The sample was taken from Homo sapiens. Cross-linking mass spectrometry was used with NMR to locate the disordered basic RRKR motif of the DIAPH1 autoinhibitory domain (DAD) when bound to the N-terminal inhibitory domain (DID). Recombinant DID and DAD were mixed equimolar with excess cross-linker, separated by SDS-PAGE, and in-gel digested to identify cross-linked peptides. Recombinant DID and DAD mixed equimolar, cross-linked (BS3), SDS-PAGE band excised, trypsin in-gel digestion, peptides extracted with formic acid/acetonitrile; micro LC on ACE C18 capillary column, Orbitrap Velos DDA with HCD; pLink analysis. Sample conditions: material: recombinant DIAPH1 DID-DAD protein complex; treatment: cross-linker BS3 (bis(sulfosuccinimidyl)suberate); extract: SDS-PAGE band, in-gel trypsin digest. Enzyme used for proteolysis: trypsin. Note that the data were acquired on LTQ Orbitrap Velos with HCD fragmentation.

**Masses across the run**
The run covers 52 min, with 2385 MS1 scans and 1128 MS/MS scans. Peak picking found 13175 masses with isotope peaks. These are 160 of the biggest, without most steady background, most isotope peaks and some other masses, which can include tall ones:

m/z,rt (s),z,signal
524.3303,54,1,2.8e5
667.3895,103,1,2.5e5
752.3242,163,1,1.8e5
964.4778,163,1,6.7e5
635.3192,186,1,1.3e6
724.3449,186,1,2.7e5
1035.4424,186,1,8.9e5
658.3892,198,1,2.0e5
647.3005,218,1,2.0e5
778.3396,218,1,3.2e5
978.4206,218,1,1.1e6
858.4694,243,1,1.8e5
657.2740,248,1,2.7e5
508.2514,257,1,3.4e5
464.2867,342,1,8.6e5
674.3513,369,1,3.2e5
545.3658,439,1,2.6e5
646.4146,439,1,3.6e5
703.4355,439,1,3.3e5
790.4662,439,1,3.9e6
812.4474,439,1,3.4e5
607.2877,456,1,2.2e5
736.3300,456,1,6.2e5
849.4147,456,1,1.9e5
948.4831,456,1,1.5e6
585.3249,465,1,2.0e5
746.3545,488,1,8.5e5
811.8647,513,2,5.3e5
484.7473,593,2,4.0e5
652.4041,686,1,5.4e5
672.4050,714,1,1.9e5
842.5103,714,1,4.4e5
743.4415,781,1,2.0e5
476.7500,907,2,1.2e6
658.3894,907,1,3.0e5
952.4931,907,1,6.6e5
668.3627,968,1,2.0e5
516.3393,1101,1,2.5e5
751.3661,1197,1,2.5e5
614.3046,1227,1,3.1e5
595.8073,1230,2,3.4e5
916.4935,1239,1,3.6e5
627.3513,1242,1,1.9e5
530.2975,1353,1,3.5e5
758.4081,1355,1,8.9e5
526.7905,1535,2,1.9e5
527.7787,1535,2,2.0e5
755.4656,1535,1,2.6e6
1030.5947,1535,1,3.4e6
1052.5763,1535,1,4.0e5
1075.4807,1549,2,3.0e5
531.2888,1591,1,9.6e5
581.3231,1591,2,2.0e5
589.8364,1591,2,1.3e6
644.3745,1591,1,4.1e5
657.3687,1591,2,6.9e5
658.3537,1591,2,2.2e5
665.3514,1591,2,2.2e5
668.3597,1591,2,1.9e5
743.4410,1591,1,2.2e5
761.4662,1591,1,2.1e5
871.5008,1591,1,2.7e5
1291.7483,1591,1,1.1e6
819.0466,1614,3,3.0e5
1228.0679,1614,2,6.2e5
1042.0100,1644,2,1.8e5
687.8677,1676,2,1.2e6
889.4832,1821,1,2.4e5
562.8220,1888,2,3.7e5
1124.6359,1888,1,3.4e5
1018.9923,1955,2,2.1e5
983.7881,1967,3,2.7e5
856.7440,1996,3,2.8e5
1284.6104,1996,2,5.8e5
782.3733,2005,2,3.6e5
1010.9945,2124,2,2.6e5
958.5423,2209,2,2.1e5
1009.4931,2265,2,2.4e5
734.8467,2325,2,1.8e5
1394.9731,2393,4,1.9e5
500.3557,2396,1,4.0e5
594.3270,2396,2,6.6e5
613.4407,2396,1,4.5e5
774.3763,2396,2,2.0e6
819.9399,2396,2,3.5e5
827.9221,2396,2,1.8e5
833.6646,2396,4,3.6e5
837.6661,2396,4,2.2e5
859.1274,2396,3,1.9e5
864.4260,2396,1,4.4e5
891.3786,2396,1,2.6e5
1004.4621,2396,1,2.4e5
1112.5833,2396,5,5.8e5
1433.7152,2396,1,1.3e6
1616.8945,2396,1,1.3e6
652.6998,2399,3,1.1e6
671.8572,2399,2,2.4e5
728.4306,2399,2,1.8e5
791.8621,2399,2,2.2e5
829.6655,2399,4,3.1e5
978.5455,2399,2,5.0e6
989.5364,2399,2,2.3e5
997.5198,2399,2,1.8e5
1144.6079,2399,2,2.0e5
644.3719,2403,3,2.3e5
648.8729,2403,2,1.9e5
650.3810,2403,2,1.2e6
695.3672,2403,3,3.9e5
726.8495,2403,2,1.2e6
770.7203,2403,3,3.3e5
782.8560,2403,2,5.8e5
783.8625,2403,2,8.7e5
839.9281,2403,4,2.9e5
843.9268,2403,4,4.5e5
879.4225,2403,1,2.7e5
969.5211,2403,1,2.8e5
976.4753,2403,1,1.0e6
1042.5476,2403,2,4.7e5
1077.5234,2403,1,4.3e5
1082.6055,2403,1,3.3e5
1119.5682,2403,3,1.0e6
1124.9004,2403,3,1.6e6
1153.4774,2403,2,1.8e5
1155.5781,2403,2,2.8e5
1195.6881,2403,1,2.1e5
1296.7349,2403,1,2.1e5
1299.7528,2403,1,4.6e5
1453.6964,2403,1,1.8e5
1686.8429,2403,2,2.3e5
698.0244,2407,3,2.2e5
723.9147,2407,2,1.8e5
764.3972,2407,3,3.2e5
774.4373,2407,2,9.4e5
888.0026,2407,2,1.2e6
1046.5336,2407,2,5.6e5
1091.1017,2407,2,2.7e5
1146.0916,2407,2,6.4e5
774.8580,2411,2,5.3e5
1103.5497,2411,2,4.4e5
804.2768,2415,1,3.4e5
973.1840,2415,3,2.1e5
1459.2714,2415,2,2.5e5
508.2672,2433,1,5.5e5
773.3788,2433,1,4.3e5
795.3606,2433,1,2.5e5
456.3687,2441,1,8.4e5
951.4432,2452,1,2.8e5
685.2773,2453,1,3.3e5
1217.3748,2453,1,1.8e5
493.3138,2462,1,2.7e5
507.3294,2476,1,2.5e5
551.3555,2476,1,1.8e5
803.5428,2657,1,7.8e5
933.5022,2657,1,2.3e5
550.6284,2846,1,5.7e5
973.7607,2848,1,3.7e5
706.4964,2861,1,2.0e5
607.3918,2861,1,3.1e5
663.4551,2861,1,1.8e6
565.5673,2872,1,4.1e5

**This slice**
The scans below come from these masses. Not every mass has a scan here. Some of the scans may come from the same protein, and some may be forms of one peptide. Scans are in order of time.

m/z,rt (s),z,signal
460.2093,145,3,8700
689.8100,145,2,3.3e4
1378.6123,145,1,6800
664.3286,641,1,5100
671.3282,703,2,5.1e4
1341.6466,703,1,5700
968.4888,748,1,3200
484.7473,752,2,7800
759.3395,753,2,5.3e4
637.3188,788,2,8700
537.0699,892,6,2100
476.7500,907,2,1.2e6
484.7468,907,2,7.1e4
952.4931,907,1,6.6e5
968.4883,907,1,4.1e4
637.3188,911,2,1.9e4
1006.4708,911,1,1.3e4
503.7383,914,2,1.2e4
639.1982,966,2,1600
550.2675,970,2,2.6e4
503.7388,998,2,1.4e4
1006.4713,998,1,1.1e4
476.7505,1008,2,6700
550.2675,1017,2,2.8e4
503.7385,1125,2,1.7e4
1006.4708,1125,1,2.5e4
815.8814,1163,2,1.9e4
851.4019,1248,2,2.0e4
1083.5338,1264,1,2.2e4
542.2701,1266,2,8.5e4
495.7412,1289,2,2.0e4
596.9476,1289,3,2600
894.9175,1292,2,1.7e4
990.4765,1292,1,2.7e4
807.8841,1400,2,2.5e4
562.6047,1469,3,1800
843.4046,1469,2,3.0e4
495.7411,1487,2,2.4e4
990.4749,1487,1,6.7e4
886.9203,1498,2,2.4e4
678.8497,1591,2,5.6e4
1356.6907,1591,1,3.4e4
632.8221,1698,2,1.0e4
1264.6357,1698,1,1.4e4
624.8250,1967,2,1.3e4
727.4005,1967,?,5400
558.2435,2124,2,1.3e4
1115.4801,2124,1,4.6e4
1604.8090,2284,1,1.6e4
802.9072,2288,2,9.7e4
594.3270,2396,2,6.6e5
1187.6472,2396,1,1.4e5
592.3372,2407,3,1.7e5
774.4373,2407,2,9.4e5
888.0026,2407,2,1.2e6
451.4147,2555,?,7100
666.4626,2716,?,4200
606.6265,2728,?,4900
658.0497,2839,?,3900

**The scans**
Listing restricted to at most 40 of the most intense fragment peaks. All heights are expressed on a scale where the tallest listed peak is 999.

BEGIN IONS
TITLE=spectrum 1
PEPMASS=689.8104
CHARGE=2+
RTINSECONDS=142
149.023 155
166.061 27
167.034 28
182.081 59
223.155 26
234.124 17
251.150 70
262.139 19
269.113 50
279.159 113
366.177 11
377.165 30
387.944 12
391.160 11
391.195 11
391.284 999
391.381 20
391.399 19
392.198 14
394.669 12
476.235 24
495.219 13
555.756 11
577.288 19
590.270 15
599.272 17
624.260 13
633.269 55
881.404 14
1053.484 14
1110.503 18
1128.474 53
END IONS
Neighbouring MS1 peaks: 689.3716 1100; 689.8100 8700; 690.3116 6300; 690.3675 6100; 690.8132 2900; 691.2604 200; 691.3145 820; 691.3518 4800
Proposed sequence: LHDEKEETAGSY 0.99
From: Protein diaphanous homolog 1 (DIAPH1, O60610)
Labelled peaks:
y1	182.081
a2	223.155
b2	251.150
y2	269.113
b3	366.177
b4	495.219
b10²⁺	555.756
b11-H2O²⁺	590.270
b11²⁺	599.272
y11-H2O²⁺	624.260
y11²⁺	633.269
b7	881.404
b9	1053.484
b10	1110.503
y10	1128.474

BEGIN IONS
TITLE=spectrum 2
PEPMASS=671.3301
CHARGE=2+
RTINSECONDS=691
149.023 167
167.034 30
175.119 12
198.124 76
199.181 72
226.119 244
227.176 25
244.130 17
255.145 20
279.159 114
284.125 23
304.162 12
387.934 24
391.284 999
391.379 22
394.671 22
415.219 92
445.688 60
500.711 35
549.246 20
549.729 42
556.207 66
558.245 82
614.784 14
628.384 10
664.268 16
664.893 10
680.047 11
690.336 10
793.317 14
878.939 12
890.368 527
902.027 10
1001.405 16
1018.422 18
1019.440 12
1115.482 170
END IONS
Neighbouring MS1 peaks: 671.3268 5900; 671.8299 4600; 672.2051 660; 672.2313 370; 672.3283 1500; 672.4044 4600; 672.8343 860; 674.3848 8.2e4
Proposed sequence: ILPQPEDMNER 0.99
From: Protein diaphanous homolog 1 (DIAPH1, O60610)
Labelled peaks:
y1	175.119
a2	199.181
b2	227.176
y2	304.162
y7²⁺	445.688
y8-H2O²⁺	500.711
y4	549.246
y9-NH3²⁺	549.729
y9²⁺	558.245
y10²⁺	614.784
y5	664.268
y6	793.317
y7	890.368
y8-NH3	1001.405
y8	1018.422
y9	1115.482

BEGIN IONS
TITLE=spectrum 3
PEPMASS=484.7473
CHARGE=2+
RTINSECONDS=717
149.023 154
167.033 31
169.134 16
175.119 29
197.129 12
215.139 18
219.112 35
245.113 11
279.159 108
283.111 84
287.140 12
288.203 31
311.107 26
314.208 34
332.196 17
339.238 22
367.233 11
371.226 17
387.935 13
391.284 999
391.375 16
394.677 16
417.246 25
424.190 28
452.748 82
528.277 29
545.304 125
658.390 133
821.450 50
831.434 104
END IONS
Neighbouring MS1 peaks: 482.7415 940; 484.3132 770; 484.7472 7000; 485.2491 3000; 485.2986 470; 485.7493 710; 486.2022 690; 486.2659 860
Proposed sequence: M[Oxidation]YIQELR 0.99
From: Protein diaphanous homolog 1 (DIAPH1, O60610)
Labelled peaks:
y1	175.119
a2	283.111
y2	288.203
b2	311.107
y3	417.246
b3	424.190
prec-CH4SO²⁺	452.748
y4-NH3	528.277
y4	545.304
y5	658.390
y6	821.450

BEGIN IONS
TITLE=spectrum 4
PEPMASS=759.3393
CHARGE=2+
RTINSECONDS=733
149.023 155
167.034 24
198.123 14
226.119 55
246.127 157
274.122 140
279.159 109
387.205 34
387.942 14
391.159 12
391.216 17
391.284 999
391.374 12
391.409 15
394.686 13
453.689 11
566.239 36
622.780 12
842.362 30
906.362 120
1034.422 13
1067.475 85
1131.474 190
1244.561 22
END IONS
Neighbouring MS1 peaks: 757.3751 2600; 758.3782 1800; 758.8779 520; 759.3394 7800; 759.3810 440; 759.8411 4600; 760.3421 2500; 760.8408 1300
Proposed sequence: C[Carbamidomethyl]ILPQPEDM[Oxidation]NER 0.80
From: Protein diaphanous homolog 1 (DIAPH1, O60610), if the peptide is right
Labelled peaks:
a2	246.127
b2	274.122
b3	387.205
y7²⁺	453.689
y9²⁺	566.239
y10²⁺	622.780
y7-CH4SO	842.362
y7	906.362
y8	1034.422
y9-CH4SO	1067.475
y9	1131.474
y10	1244.561

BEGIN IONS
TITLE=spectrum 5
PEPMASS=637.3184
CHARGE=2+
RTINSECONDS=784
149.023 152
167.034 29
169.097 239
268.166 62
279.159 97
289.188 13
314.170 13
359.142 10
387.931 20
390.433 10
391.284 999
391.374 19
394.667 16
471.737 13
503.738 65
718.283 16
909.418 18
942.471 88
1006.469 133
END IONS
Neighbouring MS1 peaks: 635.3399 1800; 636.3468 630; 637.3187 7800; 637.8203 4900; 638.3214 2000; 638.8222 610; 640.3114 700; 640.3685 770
Proposed sequence: PAVPNMM[Oxidation]IDAAK 0.50; PAVPNM[Oxidation]MIDAAK 0.40
From: Protein diaphanous homolog 1 (DIAPH1, O60610)
Labelled peaks for the leading candidate:
b2	169.097
b3	268.166
y3	289.188
y9-CH4SO²⁺	471.737
y9²⁺	503.738
y8	909.418
y9-CH4SO	942.471
y9	1006.469

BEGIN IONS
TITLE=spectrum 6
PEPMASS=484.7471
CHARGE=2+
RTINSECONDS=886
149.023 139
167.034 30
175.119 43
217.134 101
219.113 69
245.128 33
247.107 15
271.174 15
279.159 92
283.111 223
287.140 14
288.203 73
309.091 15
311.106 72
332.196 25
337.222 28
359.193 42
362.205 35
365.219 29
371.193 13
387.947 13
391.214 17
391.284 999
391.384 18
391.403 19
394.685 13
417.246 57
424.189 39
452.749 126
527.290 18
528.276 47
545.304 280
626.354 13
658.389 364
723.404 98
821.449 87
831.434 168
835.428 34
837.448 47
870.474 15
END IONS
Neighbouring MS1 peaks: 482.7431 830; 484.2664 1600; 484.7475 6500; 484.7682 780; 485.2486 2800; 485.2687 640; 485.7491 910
Same precursor as scan 3, but 3 min later. Shared peaks include scan 3's b2, b3, y1, y2, y3, y4, y5 and y6.
Proposed sequence: M[Oxidation]YIQELR 0.99
From: Protein diaphanous homolog 1 (DIAPH1, O60610)
Labelled peaks:
y1	175.119
b2-CH4SO	247.107
y2-NH3	271.174
a2	283.111
y2	288.203
b2	311.106
int. IQE	371.193
y3	417.246
b3	424.189
prec-CH4SO²⁺	452.749
y4-H2O	527.290
y4-NH3	528.276
y4	545.304
y5	658.389
y6	821.449

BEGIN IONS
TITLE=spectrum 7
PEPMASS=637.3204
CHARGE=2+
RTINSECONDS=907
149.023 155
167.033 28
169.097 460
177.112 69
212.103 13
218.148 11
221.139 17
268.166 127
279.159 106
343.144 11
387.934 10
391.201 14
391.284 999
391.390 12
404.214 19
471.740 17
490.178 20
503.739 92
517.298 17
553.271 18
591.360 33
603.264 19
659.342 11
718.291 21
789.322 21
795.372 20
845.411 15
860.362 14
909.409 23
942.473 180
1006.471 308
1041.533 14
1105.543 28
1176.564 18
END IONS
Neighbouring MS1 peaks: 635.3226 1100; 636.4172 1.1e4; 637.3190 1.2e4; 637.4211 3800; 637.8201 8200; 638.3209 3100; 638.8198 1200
Proposed sequence: PAVPNMM[Oxidation]IDAAK 0.50; PAVPNM[Oxidation]MIDAAK 0.50
From: Protein diaphanous homolog 1 (DIAPH1, O60610)
Labelled peaks for the leading candidate:
b2	169.097
y2	218.148
b3	268.166
int. PNM	343.144
y4	404.214
y9-CH4SO²⁺	471.740
int. PNMM[Oxidation]	490.178
y9²⁺	503.739
y5	517.298
y10²⁺	553.271
int. PNMM[Oxidation]I	603.264
int. PNMM[Oxidation]ID	718.291
y7	795.372
y8	909.409
y9-CH4SO	942.473
y9	1006.471
y10-CH4SO	1041.533
y10	1105.543
y11	1176.564

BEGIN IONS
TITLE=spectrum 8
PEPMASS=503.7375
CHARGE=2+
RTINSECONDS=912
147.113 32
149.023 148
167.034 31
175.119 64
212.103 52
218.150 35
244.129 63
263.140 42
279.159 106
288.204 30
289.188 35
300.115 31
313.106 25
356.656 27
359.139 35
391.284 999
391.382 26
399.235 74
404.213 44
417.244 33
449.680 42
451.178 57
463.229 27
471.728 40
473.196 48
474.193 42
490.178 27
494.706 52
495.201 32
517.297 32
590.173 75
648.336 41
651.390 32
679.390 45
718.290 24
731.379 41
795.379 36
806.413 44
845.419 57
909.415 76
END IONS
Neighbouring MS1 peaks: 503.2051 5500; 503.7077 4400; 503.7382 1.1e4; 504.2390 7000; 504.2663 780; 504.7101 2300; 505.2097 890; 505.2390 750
Proposed sequence: PNM[Oxidation]MIDAAK 0.99
From: Protein diaphanous homolog 1 (DIAPH1, O60610)
Labelled peaks:
y1	147.113
b2	212.103
y2	218.150
y3	289.188
b3	359.139
y4	404.213
b4	490.178
y5	517.297
y6	648.336
b6	718.290
y7-CH4SO	731.379
y7	795.379
y8-CH4SO	845.419
y8	909.415

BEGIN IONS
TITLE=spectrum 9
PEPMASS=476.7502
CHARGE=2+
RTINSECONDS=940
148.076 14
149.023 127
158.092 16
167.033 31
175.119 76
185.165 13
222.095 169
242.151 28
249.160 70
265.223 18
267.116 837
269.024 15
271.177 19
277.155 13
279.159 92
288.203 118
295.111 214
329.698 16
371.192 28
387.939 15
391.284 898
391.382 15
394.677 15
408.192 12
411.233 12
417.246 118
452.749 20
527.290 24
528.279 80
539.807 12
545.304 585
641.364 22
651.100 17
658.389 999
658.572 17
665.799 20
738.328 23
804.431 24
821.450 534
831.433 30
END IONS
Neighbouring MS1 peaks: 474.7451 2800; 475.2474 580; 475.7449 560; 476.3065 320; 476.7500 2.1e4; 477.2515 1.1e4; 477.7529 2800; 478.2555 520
Against scan 6, this peptide measures about 15.99 Da lighter. The peaks in common include that scan's y1, y2, y3, y4, y5 and y6. Moved by the same mass: scan 6's b2 to 295.111, b3 to 408.192.
Proposed sequence: MYIQELR 0.99
From: Protein diaphanous homolog 1 (DIAPH1, O60610)
Labelled peaks:
y1-NH3	158.092
y1	175.119
int. IQ	242.151
int. YI-CO	249.160
a2	267.116
y2-NH3	271.177
int. YI	277.155
y2	288.203
b2	295.111
y5²⁺	329.698
int. IQE	371.192
b3	408.192
y6²⁺	411.233
y3	417.246
y4-H2O	527.290
y4-NH3	528.279
y4	545.304
y5-NH3	641.364
y5	658.389
y6-NH3	804.431
y6	821.450

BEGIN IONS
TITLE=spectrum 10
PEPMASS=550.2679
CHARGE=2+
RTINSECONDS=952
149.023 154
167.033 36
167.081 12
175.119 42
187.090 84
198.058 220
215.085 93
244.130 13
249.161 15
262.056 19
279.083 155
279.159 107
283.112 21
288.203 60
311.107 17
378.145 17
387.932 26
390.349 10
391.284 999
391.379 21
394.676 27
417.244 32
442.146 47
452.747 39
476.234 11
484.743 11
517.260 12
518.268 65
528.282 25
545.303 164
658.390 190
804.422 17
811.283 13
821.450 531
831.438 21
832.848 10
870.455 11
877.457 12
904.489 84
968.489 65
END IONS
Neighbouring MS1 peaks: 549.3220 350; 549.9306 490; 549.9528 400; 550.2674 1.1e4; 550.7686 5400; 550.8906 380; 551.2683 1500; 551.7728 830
Relative to scan 3, this peptide measures about 131.04 Da heavier. Shared peaks include scan 3's y1, y2, y3, y4, y5 and y6. Moved by the same mass: that scan's b2 to 442.146 (b3 here).
Proposed sequence: MM[Oxidation]YIQELR 0.99
From: Protein diaphanous homolog 1 (DIAPH1, O60610)
Labelled peaks:
y1	175.119
b2-CH4SO	215.085
b2	279.083
y2	288.203
b3-CH4SO	378.145
y3	417.244
b3	442.146
y7-CH4SO²⁺	452.747
y7-NH3²⁺	476.234
y7²⁺	484.743
prec-CH4SO²⁺	518.268
y4-NH3	528.282
y4	545.303
y5	658.390
y6-NH3	804.422
y6	821.450
y7-CH4SO	904.489
y7	968.489

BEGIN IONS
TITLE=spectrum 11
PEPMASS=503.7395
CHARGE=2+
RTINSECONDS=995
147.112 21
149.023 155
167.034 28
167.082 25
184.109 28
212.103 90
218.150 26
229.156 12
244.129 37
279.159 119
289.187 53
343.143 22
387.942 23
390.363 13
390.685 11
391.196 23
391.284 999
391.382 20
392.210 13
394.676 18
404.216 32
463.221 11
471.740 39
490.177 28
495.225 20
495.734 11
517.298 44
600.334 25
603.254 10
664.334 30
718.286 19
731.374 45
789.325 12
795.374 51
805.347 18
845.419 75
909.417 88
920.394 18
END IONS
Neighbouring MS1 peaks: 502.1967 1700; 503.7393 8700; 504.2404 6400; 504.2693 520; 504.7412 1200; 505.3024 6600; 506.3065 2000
The same precursor as scan 8. A modification may sit on another residue here, which would move the fragments between the two sites. The peaks in common include that scan's b6, y1, y2, y3, y4, y5, y7 and y8.
Proposed sequence: PNMM[Oxidation]IDAAK 0.99
From: Protein diaphanous homolog 1 (DIAPH1, O60610)
Labelled peaks:
y1	147.112
a2	184.109
b2	212.103
y2	218.150
y3	289.187
b3	343.143
y4	404.216
prec-CH4SO²⁺	471.740
b4	490.177
prec-NH3²⁺	495.225
y5	517.298
y6-CH4SO	600.334
y6	664.334
b6	718.286
y7-CH4SO	731.374
b7	789.325
y7	795.374
y8-CH4SO	845.419
y8	909.417

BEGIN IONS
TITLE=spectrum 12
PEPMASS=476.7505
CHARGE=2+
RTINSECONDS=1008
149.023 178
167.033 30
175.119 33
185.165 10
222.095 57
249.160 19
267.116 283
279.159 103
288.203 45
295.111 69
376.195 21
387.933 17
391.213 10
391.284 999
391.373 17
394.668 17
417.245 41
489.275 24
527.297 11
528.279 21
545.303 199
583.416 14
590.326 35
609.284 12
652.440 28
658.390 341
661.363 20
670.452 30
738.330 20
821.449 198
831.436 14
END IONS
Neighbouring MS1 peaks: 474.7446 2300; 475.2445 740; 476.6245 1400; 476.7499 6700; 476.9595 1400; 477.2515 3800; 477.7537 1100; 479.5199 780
Same precursor as scan 9. The peaks in common include scan 9's b2, y1, y2, y3, y4, y5 and y6.
Proposed sequence: MYIQELR 0.99
From: Protein diaphanous homolog 1 (DIAPH1, O60610)
Labelled peaks:
y1	175.119
a2	267.116
y2	288.203
b2	295.111
y3	417.245
y4-H2O	527.297
y4-NH3	528.279
y4	545.303
y5	658.390
y6	821.449

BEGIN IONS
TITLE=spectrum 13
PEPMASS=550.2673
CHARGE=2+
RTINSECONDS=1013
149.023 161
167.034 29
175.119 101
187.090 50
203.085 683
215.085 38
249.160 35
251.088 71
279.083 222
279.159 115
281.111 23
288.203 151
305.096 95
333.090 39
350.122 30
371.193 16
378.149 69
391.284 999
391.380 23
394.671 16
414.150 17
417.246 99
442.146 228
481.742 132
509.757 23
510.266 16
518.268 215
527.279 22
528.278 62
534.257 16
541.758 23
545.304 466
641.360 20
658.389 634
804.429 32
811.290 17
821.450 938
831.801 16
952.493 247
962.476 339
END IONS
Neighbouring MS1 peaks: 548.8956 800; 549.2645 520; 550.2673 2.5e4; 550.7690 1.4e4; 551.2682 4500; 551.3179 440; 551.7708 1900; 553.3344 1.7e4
The same precursor as scan 10. A modification may sit on another residue here, which would move the fragments between the two sites. Recurring here: scan 10's b2, b3, y1, y2, y3, y4, y5 and y6.
Proposed sequence: M[Oxidation]MYIQELR 0.98
From: Protein diaphanous homolog 1 (DIAPH1, O60610)
Labelled peaks:
y1	175.119
b2-CH4SO	215.085
a2	251.088
b2	279.083
y2	288.203
int. IQE	371.193
b3-CH4SO	378.149
a3	414.150
y3	417.246
b3	442.146
prec-CH4SO²⁺	518.268
y4-NH3	528.278
int. YIQE	534.257
prec-NH3²⁺	541.758
y4	545.304
y5-NH3	641.360
y5	658.389
y6-NH3	804.429
y6	821.450
y7	952.493

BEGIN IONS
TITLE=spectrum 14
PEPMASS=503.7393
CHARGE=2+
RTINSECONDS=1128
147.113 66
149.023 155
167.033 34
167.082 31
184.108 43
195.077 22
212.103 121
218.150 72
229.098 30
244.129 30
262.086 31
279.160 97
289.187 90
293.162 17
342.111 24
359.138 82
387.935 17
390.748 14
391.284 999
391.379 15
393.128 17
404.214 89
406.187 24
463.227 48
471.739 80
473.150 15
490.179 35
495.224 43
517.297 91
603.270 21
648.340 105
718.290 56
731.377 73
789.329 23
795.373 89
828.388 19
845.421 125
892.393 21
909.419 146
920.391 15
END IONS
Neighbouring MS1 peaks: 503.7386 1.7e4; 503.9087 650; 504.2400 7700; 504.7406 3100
Same precursor as scan 11, but 2 min later. A modification may sit on another residue here, which would move the fragments between the two sites. Shared peaks include scan 11's b7, y1, y2, y3, y4, y5, y7 and y8.
Proposed sequence: PNM[Oxidation]MIDAAK 0.99
From: Protein diaphanous homolog 1 (DIAPH1, O60610)
Labelled peaks:
y1	147.113
a2	184.108
b2-NH3	195.077
b2	212.103
y2	218.150
int. NM[Oxidation]	262.086
y3	289.187
b3-NH3	342.111
b3	359.138
int. NM[Oxidation]M	393.128
y4	404.214
prec-CH4SO²⁺	471.739
b4-NH3	473.150
b4	490.179
prec-NH3²⁺	495.224
y5	517.297
y6	648.340
b6	718.290
y7-CH4SO	731.377
b7	789.329
y7	795.373
y8-CH4SO	845.421
y8-NH3	892.393
y8	909.419

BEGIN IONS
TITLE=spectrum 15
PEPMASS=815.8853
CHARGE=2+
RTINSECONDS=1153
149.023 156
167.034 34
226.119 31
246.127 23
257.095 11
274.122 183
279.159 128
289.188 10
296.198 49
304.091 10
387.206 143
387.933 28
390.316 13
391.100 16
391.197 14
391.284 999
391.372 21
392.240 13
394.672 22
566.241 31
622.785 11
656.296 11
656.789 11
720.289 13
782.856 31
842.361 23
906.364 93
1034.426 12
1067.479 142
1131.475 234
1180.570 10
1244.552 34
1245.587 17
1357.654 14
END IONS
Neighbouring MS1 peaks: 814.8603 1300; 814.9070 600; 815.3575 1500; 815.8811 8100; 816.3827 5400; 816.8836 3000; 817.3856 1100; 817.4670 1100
Proposed sequence: LC[Carbamidomethyl]ILPQPEDM[Oxidation]NER 0.80
From: Protein diaphanous homolog 1 (DIAPH1, O60610), if the peptide is right
Labelled peaks:
a2	246.127
b2	274.122
b3	387.206
y9²⁺	566.241
y10²⁺	622.785
y7-CH4SO	842.361
y7	906.364
y8	1034.426
y9-CH4SO	1067.479
y9	1131.475
y10	1244.552
y11	1357.654

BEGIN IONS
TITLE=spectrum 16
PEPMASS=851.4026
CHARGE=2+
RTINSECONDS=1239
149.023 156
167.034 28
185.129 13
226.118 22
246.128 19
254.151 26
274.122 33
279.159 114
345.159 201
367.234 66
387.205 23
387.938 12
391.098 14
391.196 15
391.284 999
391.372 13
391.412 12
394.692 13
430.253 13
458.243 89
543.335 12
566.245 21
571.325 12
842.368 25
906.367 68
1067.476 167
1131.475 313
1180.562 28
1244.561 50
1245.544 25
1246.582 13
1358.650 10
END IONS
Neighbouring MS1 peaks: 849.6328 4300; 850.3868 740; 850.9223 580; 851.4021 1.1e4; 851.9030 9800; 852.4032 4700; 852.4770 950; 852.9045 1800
Proposed sequence: ALC[Carbamidomethyl]ILPQPEDM[Oxidation]NER 0.80
From: Protein diaphanous homolog 1 (DIAPH1, O60610), if the peptide is right
Labelled peaks:
b2	185.129
b3	345.159
int. LC[Carbamidomethyl]I	387.205
b4	458.243
a5	543.335
y9²⁺	566.245
b5	571.325
y7-CH4SO	842.368
y7	906.367
y9-CH4SO	1067.476
y9	1131.475
y10-CH4SO	1180.562
y10	1244.561

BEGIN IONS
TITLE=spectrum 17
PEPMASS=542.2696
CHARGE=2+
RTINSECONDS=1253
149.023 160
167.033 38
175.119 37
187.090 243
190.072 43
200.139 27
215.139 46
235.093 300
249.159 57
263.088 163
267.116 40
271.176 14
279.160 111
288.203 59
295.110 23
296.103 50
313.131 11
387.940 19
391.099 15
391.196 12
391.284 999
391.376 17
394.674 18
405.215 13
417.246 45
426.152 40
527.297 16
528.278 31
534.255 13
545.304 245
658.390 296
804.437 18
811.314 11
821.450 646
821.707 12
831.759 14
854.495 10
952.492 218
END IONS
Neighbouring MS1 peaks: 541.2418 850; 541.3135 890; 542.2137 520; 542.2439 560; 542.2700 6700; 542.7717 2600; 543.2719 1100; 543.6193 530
Against scan 13, the neutral mass is about 16.00 Da lighter. Shared peaks include scan 13's y1, y2, y3, y4, y5, y6 and y7. Shifted by that mass: that scan's b2 to 263.088, b3 to 426.152.
Proposed sequence: MMYIQELR 0.99
From: Protein diaphanous homolog 1 (DIAPH1, O60610)
Labelled peaks:
y1	175.119
a2	235.093
b2	263.088
int. MY-CO	267.116
y2-NH3	271.176
y2	288.203
int. MY	295.110
int. YIQ	405.215
y3	417.246
b3	426.152
y4-H2O	527.297
y4-NH3	528.278
int. YIQE	534.255
y4	545.304
y5	658.390
y6	821.450
y7	952.492

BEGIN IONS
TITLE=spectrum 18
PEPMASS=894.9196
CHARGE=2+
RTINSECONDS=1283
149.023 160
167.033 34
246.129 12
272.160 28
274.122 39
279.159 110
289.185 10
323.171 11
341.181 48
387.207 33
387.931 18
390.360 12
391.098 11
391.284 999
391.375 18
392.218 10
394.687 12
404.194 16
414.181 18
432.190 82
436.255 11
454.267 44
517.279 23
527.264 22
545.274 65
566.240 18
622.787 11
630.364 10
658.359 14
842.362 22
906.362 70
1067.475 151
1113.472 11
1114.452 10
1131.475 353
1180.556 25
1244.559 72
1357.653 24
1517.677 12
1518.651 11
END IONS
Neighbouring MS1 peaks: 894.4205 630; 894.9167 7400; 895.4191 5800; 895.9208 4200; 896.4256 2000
Proposed sequence: SALC[Carbamidomethyl]ILPQPEDM[Oxidation]NER 0.85
From: Protein diaphanous homolog 1 (DIAPH1, O60610)
Labelled peaks:
b3	272.160
int. PQP	323.171
int. LC[Carbamidomethyl]I	387.207
a4	404.194
b4-H2O	414.181
b4	432.190
int. LPQP	436.255
a5	517.279
b5-H2O	527.264
b5	545.274
y9²⁺	566.240
y10²⁺	622.787
a6	630.364
b6	658.359
y7-CH4SO	842.362
y7	906.362
y9-CH4SO	1067.475
y9-H2O	1113.472
y9-NH3	1114.452
y9	1131.475
y10-CH4SO	1180.556
y10	1244.559
y11	1357.653
y12	1517.677

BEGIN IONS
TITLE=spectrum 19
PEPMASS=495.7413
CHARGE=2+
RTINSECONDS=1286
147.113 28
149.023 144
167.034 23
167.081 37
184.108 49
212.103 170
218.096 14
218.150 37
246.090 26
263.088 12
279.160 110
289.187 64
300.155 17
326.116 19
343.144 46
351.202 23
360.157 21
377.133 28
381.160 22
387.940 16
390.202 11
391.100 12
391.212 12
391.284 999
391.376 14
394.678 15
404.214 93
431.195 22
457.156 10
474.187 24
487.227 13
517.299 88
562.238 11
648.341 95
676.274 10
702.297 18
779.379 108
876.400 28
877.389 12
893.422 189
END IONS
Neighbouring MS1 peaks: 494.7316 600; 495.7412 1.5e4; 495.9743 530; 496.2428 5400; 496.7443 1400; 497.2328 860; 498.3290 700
Relative to scan 8, the neutral mass is about 15.99 Da lighter. The peaks in common include that scan's b2, y1, y2, y3, y4, y5 and y6. Moved by the same mass: that scan's b3 to 343.144, b4 to 474.187, b6 to 702.297, y7 to 779.379, y8 to 893.422.
Proposed sequence: PNMMIDAAK 0.99
From: Protein diaphanous homolog 1 (DIAPH1, O60610)
Labelled peaks:
y1	147.113
a2	184.108
b2	212.103
int. NM-CO	218.096
y2	218.150
int. NM	246.090
int. MM	263.088
y3	289.187
int. IDA	300.155
b3-NH3	326.116
b3	343.144
int. MID	360.157
int. NMM	377.133
y4	404.214
int. MIDA	431.195
b4-NH3	457.156
b4	474.187
prec-NH3²⁺	487.227
y5	517.299
y6	648.341
b6	702.297
y7	779.379
y8-NH3	876.400
y8	893.422

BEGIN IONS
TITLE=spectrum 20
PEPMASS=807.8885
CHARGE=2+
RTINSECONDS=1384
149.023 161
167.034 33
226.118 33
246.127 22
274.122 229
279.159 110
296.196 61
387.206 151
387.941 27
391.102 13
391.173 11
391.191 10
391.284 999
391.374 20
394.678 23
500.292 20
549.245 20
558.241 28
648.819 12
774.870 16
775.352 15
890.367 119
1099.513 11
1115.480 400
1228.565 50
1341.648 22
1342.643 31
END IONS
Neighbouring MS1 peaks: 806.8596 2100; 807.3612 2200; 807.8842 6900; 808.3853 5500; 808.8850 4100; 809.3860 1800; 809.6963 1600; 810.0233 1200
Compared with scan 2, the neutral mass is about 273.12 Da heavier. The peaks in common include scan 2's y4, y7, y9 and y9²⁺. Shifted by that mass: that scan's b2 to 500.292 (b4 here).
Proposed sequence: LC[Carbamidomethyl]ILPQPEDMNER 0.85
From: Protein diaphanous homolog 1 (DIAPH1, O60610)
Labelled peaks:
int. PQ	226.118
a2	246.127
b2	274.122
b3	387.206
b4	500.292
y4	549.245
y9²⁺	558.241
y7	890.367
y9	1115.480
y10	1228.565
y11	1341.648
y11 13C	1342.643

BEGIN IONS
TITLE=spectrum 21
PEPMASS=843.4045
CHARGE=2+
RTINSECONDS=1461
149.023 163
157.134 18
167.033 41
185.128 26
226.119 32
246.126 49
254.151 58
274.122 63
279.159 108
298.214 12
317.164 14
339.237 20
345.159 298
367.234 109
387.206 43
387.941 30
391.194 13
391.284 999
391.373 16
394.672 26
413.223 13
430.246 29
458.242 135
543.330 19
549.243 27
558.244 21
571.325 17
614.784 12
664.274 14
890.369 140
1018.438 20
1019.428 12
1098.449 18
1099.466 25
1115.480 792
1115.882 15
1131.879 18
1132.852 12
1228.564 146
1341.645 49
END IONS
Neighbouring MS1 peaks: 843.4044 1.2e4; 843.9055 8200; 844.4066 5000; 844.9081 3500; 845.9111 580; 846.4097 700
Relative to scan 20, the neutral mass is about 71.03 Da heavier. The peaks in common include scan 20's y4, y7, y9, y9²⁺, y10 and y11. Shifted by that mass: scan 20's b2 to 345.159 (b3 here), b3 to 458.242 (b4 here), b4 to 571.325 (b5 here).
Proposed sequence: ALC[Carbamidomethyl]ILPQPEDMNER 0.99
From: Protein diaphanous homolog 1 (DIAPH1, O60610)
Labelled peaks:
a2	157.134
b2	185.128
int. PQ	226.119
int. LC[Carbamidomethyl]-CO	246.126
int. LC[Carbamidomethyl]	274.122
a3	317.164
b3	345.159
int. LC[Carbamidomethyl]I	387.206
a4	430.246
b4	458.242
a5	543.330
y4	549.243
y9²⁺	558.244
b5	571.325
y10²⁺	614.784
y5	664.274
y7	890.369
y8	1018.438
y9-NH3	1098.449
y9	1115.480
y10	1228.564
y11	1341.645

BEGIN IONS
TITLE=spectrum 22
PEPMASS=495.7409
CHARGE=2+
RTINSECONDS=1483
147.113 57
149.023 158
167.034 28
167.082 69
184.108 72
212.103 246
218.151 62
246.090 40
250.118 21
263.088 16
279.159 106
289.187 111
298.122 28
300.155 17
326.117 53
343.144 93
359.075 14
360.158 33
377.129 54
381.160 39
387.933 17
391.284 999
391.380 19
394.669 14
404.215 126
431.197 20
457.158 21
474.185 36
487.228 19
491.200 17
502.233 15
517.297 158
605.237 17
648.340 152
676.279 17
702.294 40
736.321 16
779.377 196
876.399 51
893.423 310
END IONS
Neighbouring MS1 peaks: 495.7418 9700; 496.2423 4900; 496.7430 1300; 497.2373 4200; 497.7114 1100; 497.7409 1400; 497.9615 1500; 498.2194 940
Same precursor as scan 19, but 3 min later. Shared peaks include scan 19's y1, y2, y3, y4, y5, y6, y7 and y8.
Proposed sequence: PNMMIDAAK 0.99
From: Protein diaphanous homolog 1 (DIAPH1, O60610)
Labelled peaks:
y1	147.113
a2	184.108
b2	212.103
y2	218.151
int. NM	246.090
int. MM	263.088
y3	289.187
int. IDA	300.155
b3-NH3	326.117
b3	343.144
int. MID	360.158
int. NMM	377.129
y4	404.215
int. MIDA	431.197
b4-NH3	457.158
b4	474.185
prec-NH3²⁺	487.228
int. MMID	491.200
y5	517.297
y6	648.340
b6	702.294
y7	779.377
y8-NH3	876.399
y8	893.423

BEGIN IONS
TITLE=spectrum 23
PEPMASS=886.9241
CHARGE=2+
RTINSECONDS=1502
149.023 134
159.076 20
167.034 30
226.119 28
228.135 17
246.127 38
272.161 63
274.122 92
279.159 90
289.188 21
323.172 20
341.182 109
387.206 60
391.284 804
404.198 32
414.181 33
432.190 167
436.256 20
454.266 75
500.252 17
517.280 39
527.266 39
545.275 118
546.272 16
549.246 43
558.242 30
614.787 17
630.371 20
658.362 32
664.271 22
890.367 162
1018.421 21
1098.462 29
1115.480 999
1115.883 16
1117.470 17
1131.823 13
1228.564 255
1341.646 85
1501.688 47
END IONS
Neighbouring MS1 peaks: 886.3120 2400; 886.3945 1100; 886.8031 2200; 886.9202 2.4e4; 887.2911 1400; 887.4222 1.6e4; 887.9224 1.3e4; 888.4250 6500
Relative to scan 18, this peptide measures about 15.99 Da lighter. The peaks in common include scan 18's b3, b4, b5 and b6. Moved by the same mass, divided by the ion's charge: that scan's y7 to 890.367, y9 to 1115.480, y9²⁺ to 558.242, y10 to 1228.564, y10²⁺ to 614.787.
Proposed sequence: SALC[Carbamidomethyl]ILPQPEDMNER 0.99
From: Protein diaphanous homolog 1 (DIAPH1, O60610)
Labelled peaks:
b2	159.076
int. PQ	226.119
int. LC[Carbamidomethyl]-CO	246.127
b3	272.161
int. LC[Carbamidomethyl]	274.122
int. PQP	323.172
int. LC[Carbamidomethyl]I	387.206
a4	404.198
b4-H2O	414.181
b4	432.190
int. LPQP	436.256
a5	517.280
b5-H2O	527.266
b5	545.275
y4	549.246
y9²⁺	558.242
y10²⁺	614.787
b6	658.362
y5	664.271
y7	890.367
y8	1018.421
y9-NH3	1098.462
y9	1115.480
y10	1228.564
y11	1341.646
y12	1501.688

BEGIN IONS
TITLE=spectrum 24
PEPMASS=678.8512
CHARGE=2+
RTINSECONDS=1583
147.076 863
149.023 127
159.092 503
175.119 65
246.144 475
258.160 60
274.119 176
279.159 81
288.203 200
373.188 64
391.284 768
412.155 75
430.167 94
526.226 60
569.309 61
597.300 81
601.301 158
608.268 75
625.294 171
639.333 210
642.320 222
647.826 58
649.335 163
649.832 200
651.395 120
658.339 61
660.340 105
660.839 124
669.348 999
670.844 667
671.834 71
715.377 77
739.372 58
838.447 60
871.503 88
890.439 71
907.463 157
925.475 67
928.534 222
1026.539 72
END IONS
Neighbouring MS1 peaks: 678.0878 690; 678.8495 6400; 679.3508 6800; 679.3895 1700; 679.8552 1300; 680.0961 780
Proposed sequence: VSLNNNPVSWVQ 0.99
From: Protein diaphanous homolog 1 (DIAPH1, O60610)
Labelled peaks:
y1	147.076
immonium W	159.092
y2	246.144
int. VSW	373.188
int. PVSWV	569.309
y5-NH3	601.301
b6-NH3	625.294
b6	642.320
y6	715.377
b7	739.372
b8	838.447
b9-H2O	907.463
b9	925.475

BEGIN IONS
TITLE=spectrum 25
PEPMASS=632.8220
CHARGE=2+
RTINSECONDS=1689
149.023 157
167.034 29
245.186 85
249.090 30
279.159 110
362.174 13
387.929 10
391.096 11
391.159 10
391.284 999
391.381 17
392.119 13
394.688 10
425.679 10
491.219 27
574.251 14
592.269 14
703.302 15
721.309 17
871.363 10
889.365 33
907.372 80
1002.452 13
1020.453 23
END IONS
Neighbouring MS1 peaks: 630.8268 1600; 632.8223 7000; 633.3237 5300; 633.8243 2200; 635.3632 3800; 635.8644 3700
Proposed sequence: TM[Oxidation]LETEEGILL 0.99
From: Protein diaphanous homolog 1 (DIAPH1, O60610)
Labelled peaks:
y2	245.186
b2	249.090
b3	362.174
b4	491.219
b5-H2O	574.251
b5	592.269
b6-H2O	703.302
b6	721.309
b8-H2O	889.365
b8	907.372
b9-H2O	1002.452
b9	1020.453

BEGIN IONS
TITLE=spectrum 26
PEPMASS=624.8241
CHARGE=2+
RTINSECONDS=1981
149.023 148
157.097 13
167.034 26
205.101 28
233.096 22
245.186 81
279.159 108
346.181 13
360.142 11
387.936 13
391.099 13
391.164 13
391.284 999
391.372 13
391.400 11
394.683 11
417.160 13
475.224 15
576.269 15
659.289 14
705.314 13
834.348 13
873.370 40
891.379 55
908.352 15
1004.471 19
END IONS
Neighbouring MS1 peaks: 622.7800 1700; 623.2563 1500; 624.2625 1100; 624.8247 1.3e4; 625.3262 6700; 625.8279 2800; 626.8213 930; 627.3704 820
Against scan 25, the neutral mass is about 16.00 Da lighter. The peaks in common include scan 25's y2. Shifted by that mass: scan 25's b2 to 233.096, b3 to 346.181, b4 to 475.224, b5 to 576.269, b6 to 705.314.
Proposed sequence: TMLETEEGILL 0.99
From: Protein diaphanous homolog 1 (DIAPH1, O60610)
Labelled peaks:
a2	205.101
b2	233.096
y2	245.186
b3	346.181
b4	475.224
b5	576.269
b6	705.314
b7	834.348
b8-H2O	873.370
b8	891.379
b9	1004.471

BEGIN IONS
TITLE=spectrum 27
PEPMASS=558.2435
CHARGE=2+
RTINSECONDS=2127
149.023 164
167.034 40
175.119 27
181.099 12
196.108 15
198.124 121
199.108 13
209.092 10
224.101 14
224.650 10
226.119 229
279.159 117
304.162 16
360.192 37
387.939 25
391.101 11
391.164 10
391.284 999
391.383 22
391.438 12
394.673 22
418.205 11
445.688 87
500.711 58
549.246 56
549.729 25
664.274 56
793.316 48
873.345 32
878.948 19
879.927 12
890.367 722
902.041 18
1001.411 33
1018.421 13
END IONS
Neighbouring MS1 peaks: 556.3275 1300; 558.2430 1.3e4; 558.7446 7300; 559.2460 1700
Relative to scan 2, this peptide measures about 226.17 Da lighter. Recurring here: that scan's y1, y2, y4, y5, y6, y7, y7²⁺ and y8.
Proposed sequence: PQPEDMNER 0.99
From: Protein diaphanous homolog 1 (DIAPH1, O60610)
Labelled peaks:
y1	175.119
a2	198.124
b2-NH3	209.092
b2	226.119
y2	304.162
y3	418.205
y7²⁺	445.688
y8-H2O²⁺	500.711
y4	549.246
prec-NH3²⁺	549.729
y5	664.274
y6	793.316
y7-NH3	873.345
y7	890.367
y8	1018.421

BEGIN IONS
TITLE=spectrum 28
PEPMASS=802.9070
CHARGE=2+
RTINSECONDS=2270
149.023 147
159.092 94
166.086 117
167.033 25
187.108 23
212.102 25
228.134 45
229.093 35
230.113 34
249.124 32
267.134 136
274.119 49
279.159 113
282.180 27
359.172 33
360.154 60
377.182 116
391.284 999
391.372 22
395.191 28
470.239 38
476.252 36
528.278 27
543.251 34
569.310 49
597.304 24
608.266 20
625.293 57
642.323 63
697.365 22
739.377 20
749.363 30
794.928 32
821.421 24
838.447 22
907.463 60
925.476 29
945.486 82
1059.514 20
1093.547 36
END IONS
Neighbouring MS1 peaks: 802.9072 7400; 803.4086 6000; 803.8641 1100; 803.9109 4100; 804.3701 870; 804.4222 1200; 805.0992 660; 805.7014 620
Against scan 24, this peptide measures about 248.11 Da heavier. The peaks in common include scan 24's b6, b7, b8 and b9. Moved by the same mass: scan 24's y1 to 395.191 (y3 here).
Proposed sequence: VSLNNNPVSWVQTF 0.99
From: Protein diaphanous homolog 1 (DIAPH1, O60610)
Labelled peaks:
immonium W	159.092
y1	166.086
b2	187.108
y2-H2O	249.124
y2	267.134
b3-H2O	282.180
y3-H2O	377.182
y3	395.191
int. PVSW	470.239
y4-H2O	476.252
b5	528.278
int. PVSWV	569.310
b6-NH3	625.293
b6	642.323
int. PVSWVQ	697.365
b7	739.377
y6-H2O	749.363
b8-NH3	821.421
b8	838.447
b9-H2O	907.463
b9	925.476
y8-H2O	945.486
y9-H2O	1059.514
b10-H2O	1093.547

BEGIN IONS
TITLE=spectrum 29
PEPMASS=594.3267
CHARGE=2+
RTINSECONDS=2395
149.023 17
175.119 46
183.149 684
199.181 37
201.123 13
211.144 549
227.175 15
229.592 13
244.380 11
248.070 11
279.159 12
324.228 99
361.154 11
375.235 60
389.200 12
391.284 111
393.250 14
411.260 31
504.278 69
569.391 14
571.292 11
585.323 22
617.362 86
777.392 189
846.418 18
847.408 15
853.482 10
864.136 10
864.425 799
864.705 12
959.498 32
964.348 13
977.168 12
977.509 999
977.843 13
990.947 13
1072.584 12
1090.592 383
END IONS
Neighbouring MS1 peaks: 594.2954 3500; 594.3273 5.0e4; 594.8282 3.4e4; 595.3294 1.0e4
Proposed sequence: PLLSC[Carbamidomethyl]LESLR 0.99
From: Protein diaphanous homolog 1 (DIAPH1, O60610)
Labelled peaks:
y1	175.119
a2	183.149
int. LL-CO	199.181
int. LS	201.123
b2	211.144
int. LL	227.175
int. SC[Carbamidomethyl]	248.070
b3	324.228
int. LSC[Carbamidomethyl]	361.154
y3	375.235
y6²⁺	389.200
b4-H2O	393.250
b4	411.260
y4	504.278
b5	571.292
prec-H2O²⁺	585.323
y5	617.362
y6	777.392
y7-H2O	846.418
y7	864.425
y8-H2O	959.498
y8	977.509
y9-H2O	1072.584
y9	1090.592

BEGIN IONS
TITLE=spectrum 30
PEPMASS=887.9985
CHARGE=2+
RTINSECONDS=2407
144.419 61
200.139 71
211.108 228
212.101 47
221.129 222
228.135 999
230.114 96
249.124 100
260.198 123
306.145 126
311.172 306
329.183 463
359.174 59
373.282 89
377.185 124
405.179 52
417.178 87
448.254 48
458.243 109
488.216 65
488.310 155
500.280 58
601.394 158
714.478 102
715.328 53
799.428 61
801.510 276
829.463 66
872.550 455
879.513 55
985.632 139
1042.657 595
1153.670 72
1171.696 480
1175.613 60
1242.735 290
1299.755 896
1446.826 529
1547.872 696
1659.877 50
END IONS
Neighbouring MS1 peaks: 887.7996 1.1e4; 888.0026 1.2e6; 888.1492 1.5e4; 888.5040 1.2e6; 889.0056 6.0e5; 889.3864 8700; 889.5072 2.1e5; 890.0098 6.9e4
Proposed sequence: VQTFGAEGLASLLDILK 0.99
From: Protein diaphanous homolog 1 (DIAPH1, O60610)
Labelled peaks:
a2	200.139
b2-NH3	211.108
int. TF-CO	221.129
b2	228.135
int. QT	230.114
int. TF	249.124
y2	260.198
int. TFG	306.145
b3-H2O	311.172
b3	329.183
int. QTF-H2O	359.174
y3	373.282
int. QTF	377.185
int. FGAE	405.179
b4-H2O	458.243
y4	488.310
y5	601.394
y6	714.478
y7	801.510
y16-H2O²⁺	829.463
y8	872.550
y9	985.632
y10	1042.657
y11	1171.696
y12	1242.735
y13	1299.755
y14	1446.826
y15	1547.872

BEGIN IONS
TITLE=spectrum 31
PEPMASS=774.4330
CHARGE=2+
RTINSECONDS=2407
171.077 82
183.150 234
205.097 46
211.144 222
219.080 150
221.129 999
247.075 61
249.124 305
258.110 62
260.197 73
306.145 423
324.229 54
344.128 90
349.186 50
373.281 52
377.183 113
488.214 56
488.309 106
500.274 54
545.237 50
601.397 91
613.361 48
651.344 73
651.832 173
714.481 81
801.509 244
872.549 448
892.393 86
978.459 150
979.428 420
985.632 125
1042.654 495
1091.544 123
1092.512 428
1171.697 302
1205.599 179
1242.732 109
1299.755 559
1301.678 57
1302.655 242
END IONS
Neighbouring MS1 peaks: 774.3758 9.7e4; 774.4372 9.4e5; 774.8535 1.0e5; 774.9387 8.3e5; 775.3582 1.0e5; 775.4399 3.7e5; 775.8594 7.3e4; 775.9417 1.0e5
Relative to scan 30, this peptide measures about 227.13 Da lighter. The two peak together, so the shorter may have broken off the longer in the ion source. Shared peaks include that scan's y6, y7, y8, y9, y10, y11, y12 and y13.
Proposed sequence: TFGAEGLASLLDILK 0.90
From: Protein diaphanous homolog 1 (DIAPH1, O60610)
Labelled peaks:
int. FG	205.097
a2	221.129
b2	249.124
int. GAE	258.110
y2	260.197
b3	306.145
a4	349.186
y3	373.281
b4	377.183
b5-H2O	488.214
y4	488.309
b6-H2O	545.237
y5	601.397
y12-NH3²⁺	613.361
y6	714.481
y7	801.509
y8	872.549
y9	985.632
y10	1042.654
y11	1171.697
y12	1242.732
y13	1299.755

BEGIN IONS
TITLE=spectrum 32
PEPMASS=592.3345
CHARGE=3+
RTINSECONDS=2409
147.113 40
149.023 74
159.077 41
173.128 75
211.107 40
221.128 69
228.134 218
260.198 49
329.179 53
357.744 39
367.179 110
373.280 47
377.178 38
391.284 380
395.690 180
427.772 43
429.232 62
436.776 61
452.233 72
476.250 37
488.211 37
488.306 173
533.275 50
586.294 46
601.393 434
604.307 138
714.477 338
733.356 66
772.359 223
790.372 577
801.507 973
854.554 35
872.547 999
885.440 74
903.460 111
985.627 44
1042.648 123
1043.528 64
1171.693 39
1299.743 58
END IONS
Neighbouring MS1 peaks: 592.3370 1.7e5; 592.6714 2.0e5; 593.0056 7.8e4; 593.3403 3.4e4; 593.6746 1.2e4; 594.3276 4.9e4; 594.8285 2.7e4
The same neutral mass as scan 30, in a different charge state and at about the same time. Shared peaks include that scan's y5, y6, y7, y8, y9, y10, y11 and y13.
Proposed sequence: VQTFGAEGLASLLDILK 0.99
From: Protein diaphanous homolog 1 (DIAPH1, O60610)
Labelled peaks:
y1	147.113
int. AS	159.077
b2-NH3	211.107
b2	228.134
y2	260.198
b3	329.179
y6²⁺	357.744
y3	373.280
y8-H2O²⁺	427.772
int. SLLD	429.232
y8²⁺	436.776
b4	476.250
y4	488.306
b5	533.275
b6-H2O	586.294
y5	601.393
b6	604.307
y6	714.477
b7	733.356
b8-H2O	772.359
b8	790.372
y7	801.507
y8	872.547
b9-H2O	885.440
b9	903.460
y9	985.627
y10	1042.648
b11-H2O	1043.528
y11	1171.693
y13	1299.743

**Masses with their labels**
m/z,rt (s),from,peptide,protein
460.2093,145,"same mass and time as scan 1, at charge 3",LHDEKEETAGSY,DIAPH1
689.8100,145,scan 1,LHDEKEETAGSY,DIAPH1
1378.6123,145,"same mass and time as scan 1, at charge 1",LHDEKEETAGSY,DIAPH1
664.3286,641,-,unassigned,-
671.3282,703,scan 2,ILPQPEDMNER,DIAPH1
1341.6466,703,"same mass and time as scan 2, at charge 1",ILPQPEDMNER,DIAPH1
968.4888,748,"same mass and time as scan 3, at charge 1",M[Oxidation]YIQELR,DIAPH1
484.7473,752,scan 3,M[Oxidation]YIQELR,DIAPH1
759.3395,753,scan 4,C[Carbamidomethyl]ILPQPEDM[Oxidation]NER (uncertain),"DIAPH1, if the peptide is right"
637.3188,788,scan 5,PAVPNMM[Oxidation]IDAAK (site uncertain),DIAPH1
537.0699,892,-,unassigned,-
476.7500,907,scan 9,MYIQELR,DIAPH1
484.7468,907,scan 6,M[Oxidation]YIQELR,DIAPH1
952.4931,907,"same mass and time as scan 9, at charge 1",MYIQELR,DIAPH1
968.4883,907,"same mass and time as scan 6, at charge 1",M[Oxidation]YIQELR,DIAPH1
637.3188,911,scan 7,PAVPNMM[Oxidation]IDAAK (site uncertain),DIAPH1
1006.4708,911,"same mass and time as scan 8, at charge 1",PNM[Oxidation]MIDAAK,DIAPH1
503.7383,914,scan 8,PNM[Oxidation]MIDAAK,DIAPH1
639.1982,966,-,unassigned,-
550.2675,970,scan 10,MM[Oxidation]YIQELR,DIAPH1
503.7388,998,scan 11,PNMM[Oxidation]IDAAK,DIAPH1
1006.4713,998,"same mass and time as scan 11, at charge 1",PNMM[Oxidation]IDAAK,DIAPH1
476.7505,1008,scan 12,MYIQELR,DIAPH1
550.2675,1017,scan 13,M[Oxidation]MYIQELR,DIAPH1
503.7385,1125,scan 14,PNM[Oxidation]MIDAAK,DIAPH1
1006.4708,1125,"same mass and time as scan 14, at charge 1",PNM[Oxidation]MIDAAK,DIAPH1
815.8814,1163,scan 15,LC[Carbamidomethyl]ILPQPEDM[Oxidation]NER (uncertain),"DIAPH1, if the peptide is right"
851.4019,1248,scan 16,ALC[Carbamidomethyl]ILPQPEDM[Oxidation]NER (uncertain),"DIAPH1, if the peptide is right"
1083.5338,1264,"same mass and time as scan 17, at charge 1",MMYIQELR,DIAPH1
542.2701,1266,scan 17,MMYIQELR,DIAPH1
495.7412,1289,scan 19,PNMMIDAAK,DIAPH1
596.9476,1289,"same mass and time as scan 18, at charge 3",SALC[Carbamidomethyl]ILPQPEDM[Oxidation]NER,DIAPH1
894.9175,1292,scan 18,SALC[Carbamidomethyl]ILPQPEDM[Oxidation]NER,DIAPH1
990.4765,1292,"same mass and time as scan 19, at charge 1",PNMMIDAAK,DIAPH1
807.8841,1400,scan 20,LC[Carbamidomethyl]ILPQPEDMNER,DIAPH1
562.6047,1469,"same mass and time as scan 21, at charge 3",ALC[Carbamidomethyl]ILPQPEDMNER,DIAPH1
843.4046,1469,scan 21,ALC[Carbamidomethyl]ILPQPEDMNER,DIAPH1
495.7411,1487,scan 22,PNMMIDAAK,DIAPH1
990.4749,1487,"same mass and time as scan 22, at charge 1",PNMMIDAAK,DIAPH1
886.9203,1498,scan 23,SALC[Carbamidomethyl]ILPQPEDMNER,DIAPH1
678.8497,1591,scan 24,VSLNNNPVSWVQ,DIAPH1
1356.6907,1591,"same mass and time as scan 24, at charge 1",VSLNNNPVSWVQ,DIAPH1
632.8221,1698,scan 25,TM[Oxidation]LETEEGILL,DIAPH1
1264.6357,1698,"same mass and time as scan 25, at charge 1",TM[Oxidation]LETEEGILL,DIAPH1
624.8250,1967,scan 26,TMLETEEGILL,DIAPH1
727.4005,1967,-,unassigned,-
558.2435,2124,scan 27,PQPEDMNER,DIAPH1
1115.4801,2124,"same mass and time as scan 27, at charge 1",PQPEDMNER,DIAPH1
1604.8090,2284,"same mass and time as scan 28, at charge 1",VSLNNNPVSWVQTF,DIAPH1
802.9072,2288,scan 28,VSLNNNPVSWVQTF,DIAPH1
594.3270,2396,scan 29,PLLSC[Carbamidomethyl]LESLR,DIAPH1
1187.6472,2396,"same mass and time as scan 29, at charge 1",PLLSC[Carbamidomethyl]LESLR,DIAPH1
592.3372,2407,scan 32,VQTFGAEGLASLLDILK,DIAPH1
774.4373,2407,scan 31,TFGAEGLASLLDILK,DIAPH1
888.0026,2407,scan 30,VQTFGAEGLASLLDILK,DIAPH1
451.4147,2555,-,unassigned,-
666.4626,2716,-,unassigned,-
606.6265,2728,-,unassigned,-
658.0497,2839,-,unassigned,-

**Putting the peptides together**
- Scans 1, 2, 3, 5, 6, 7, 8, 9, 10, 11, 12, 13, 14, 17, 18, 19, 20, 21, 22, 23, 24, 25, 26, 27, 28, 29, 30, 31 and 32: 16 peptides of Protein diaphanous homolog 1 (DIAPH1, O60610). These scans cover residues 146-153, 160-196, 198-209, 233-243, 250-261 and 264-278 of its 1272 residues. Scans 4, 15 and 16 may belong here too.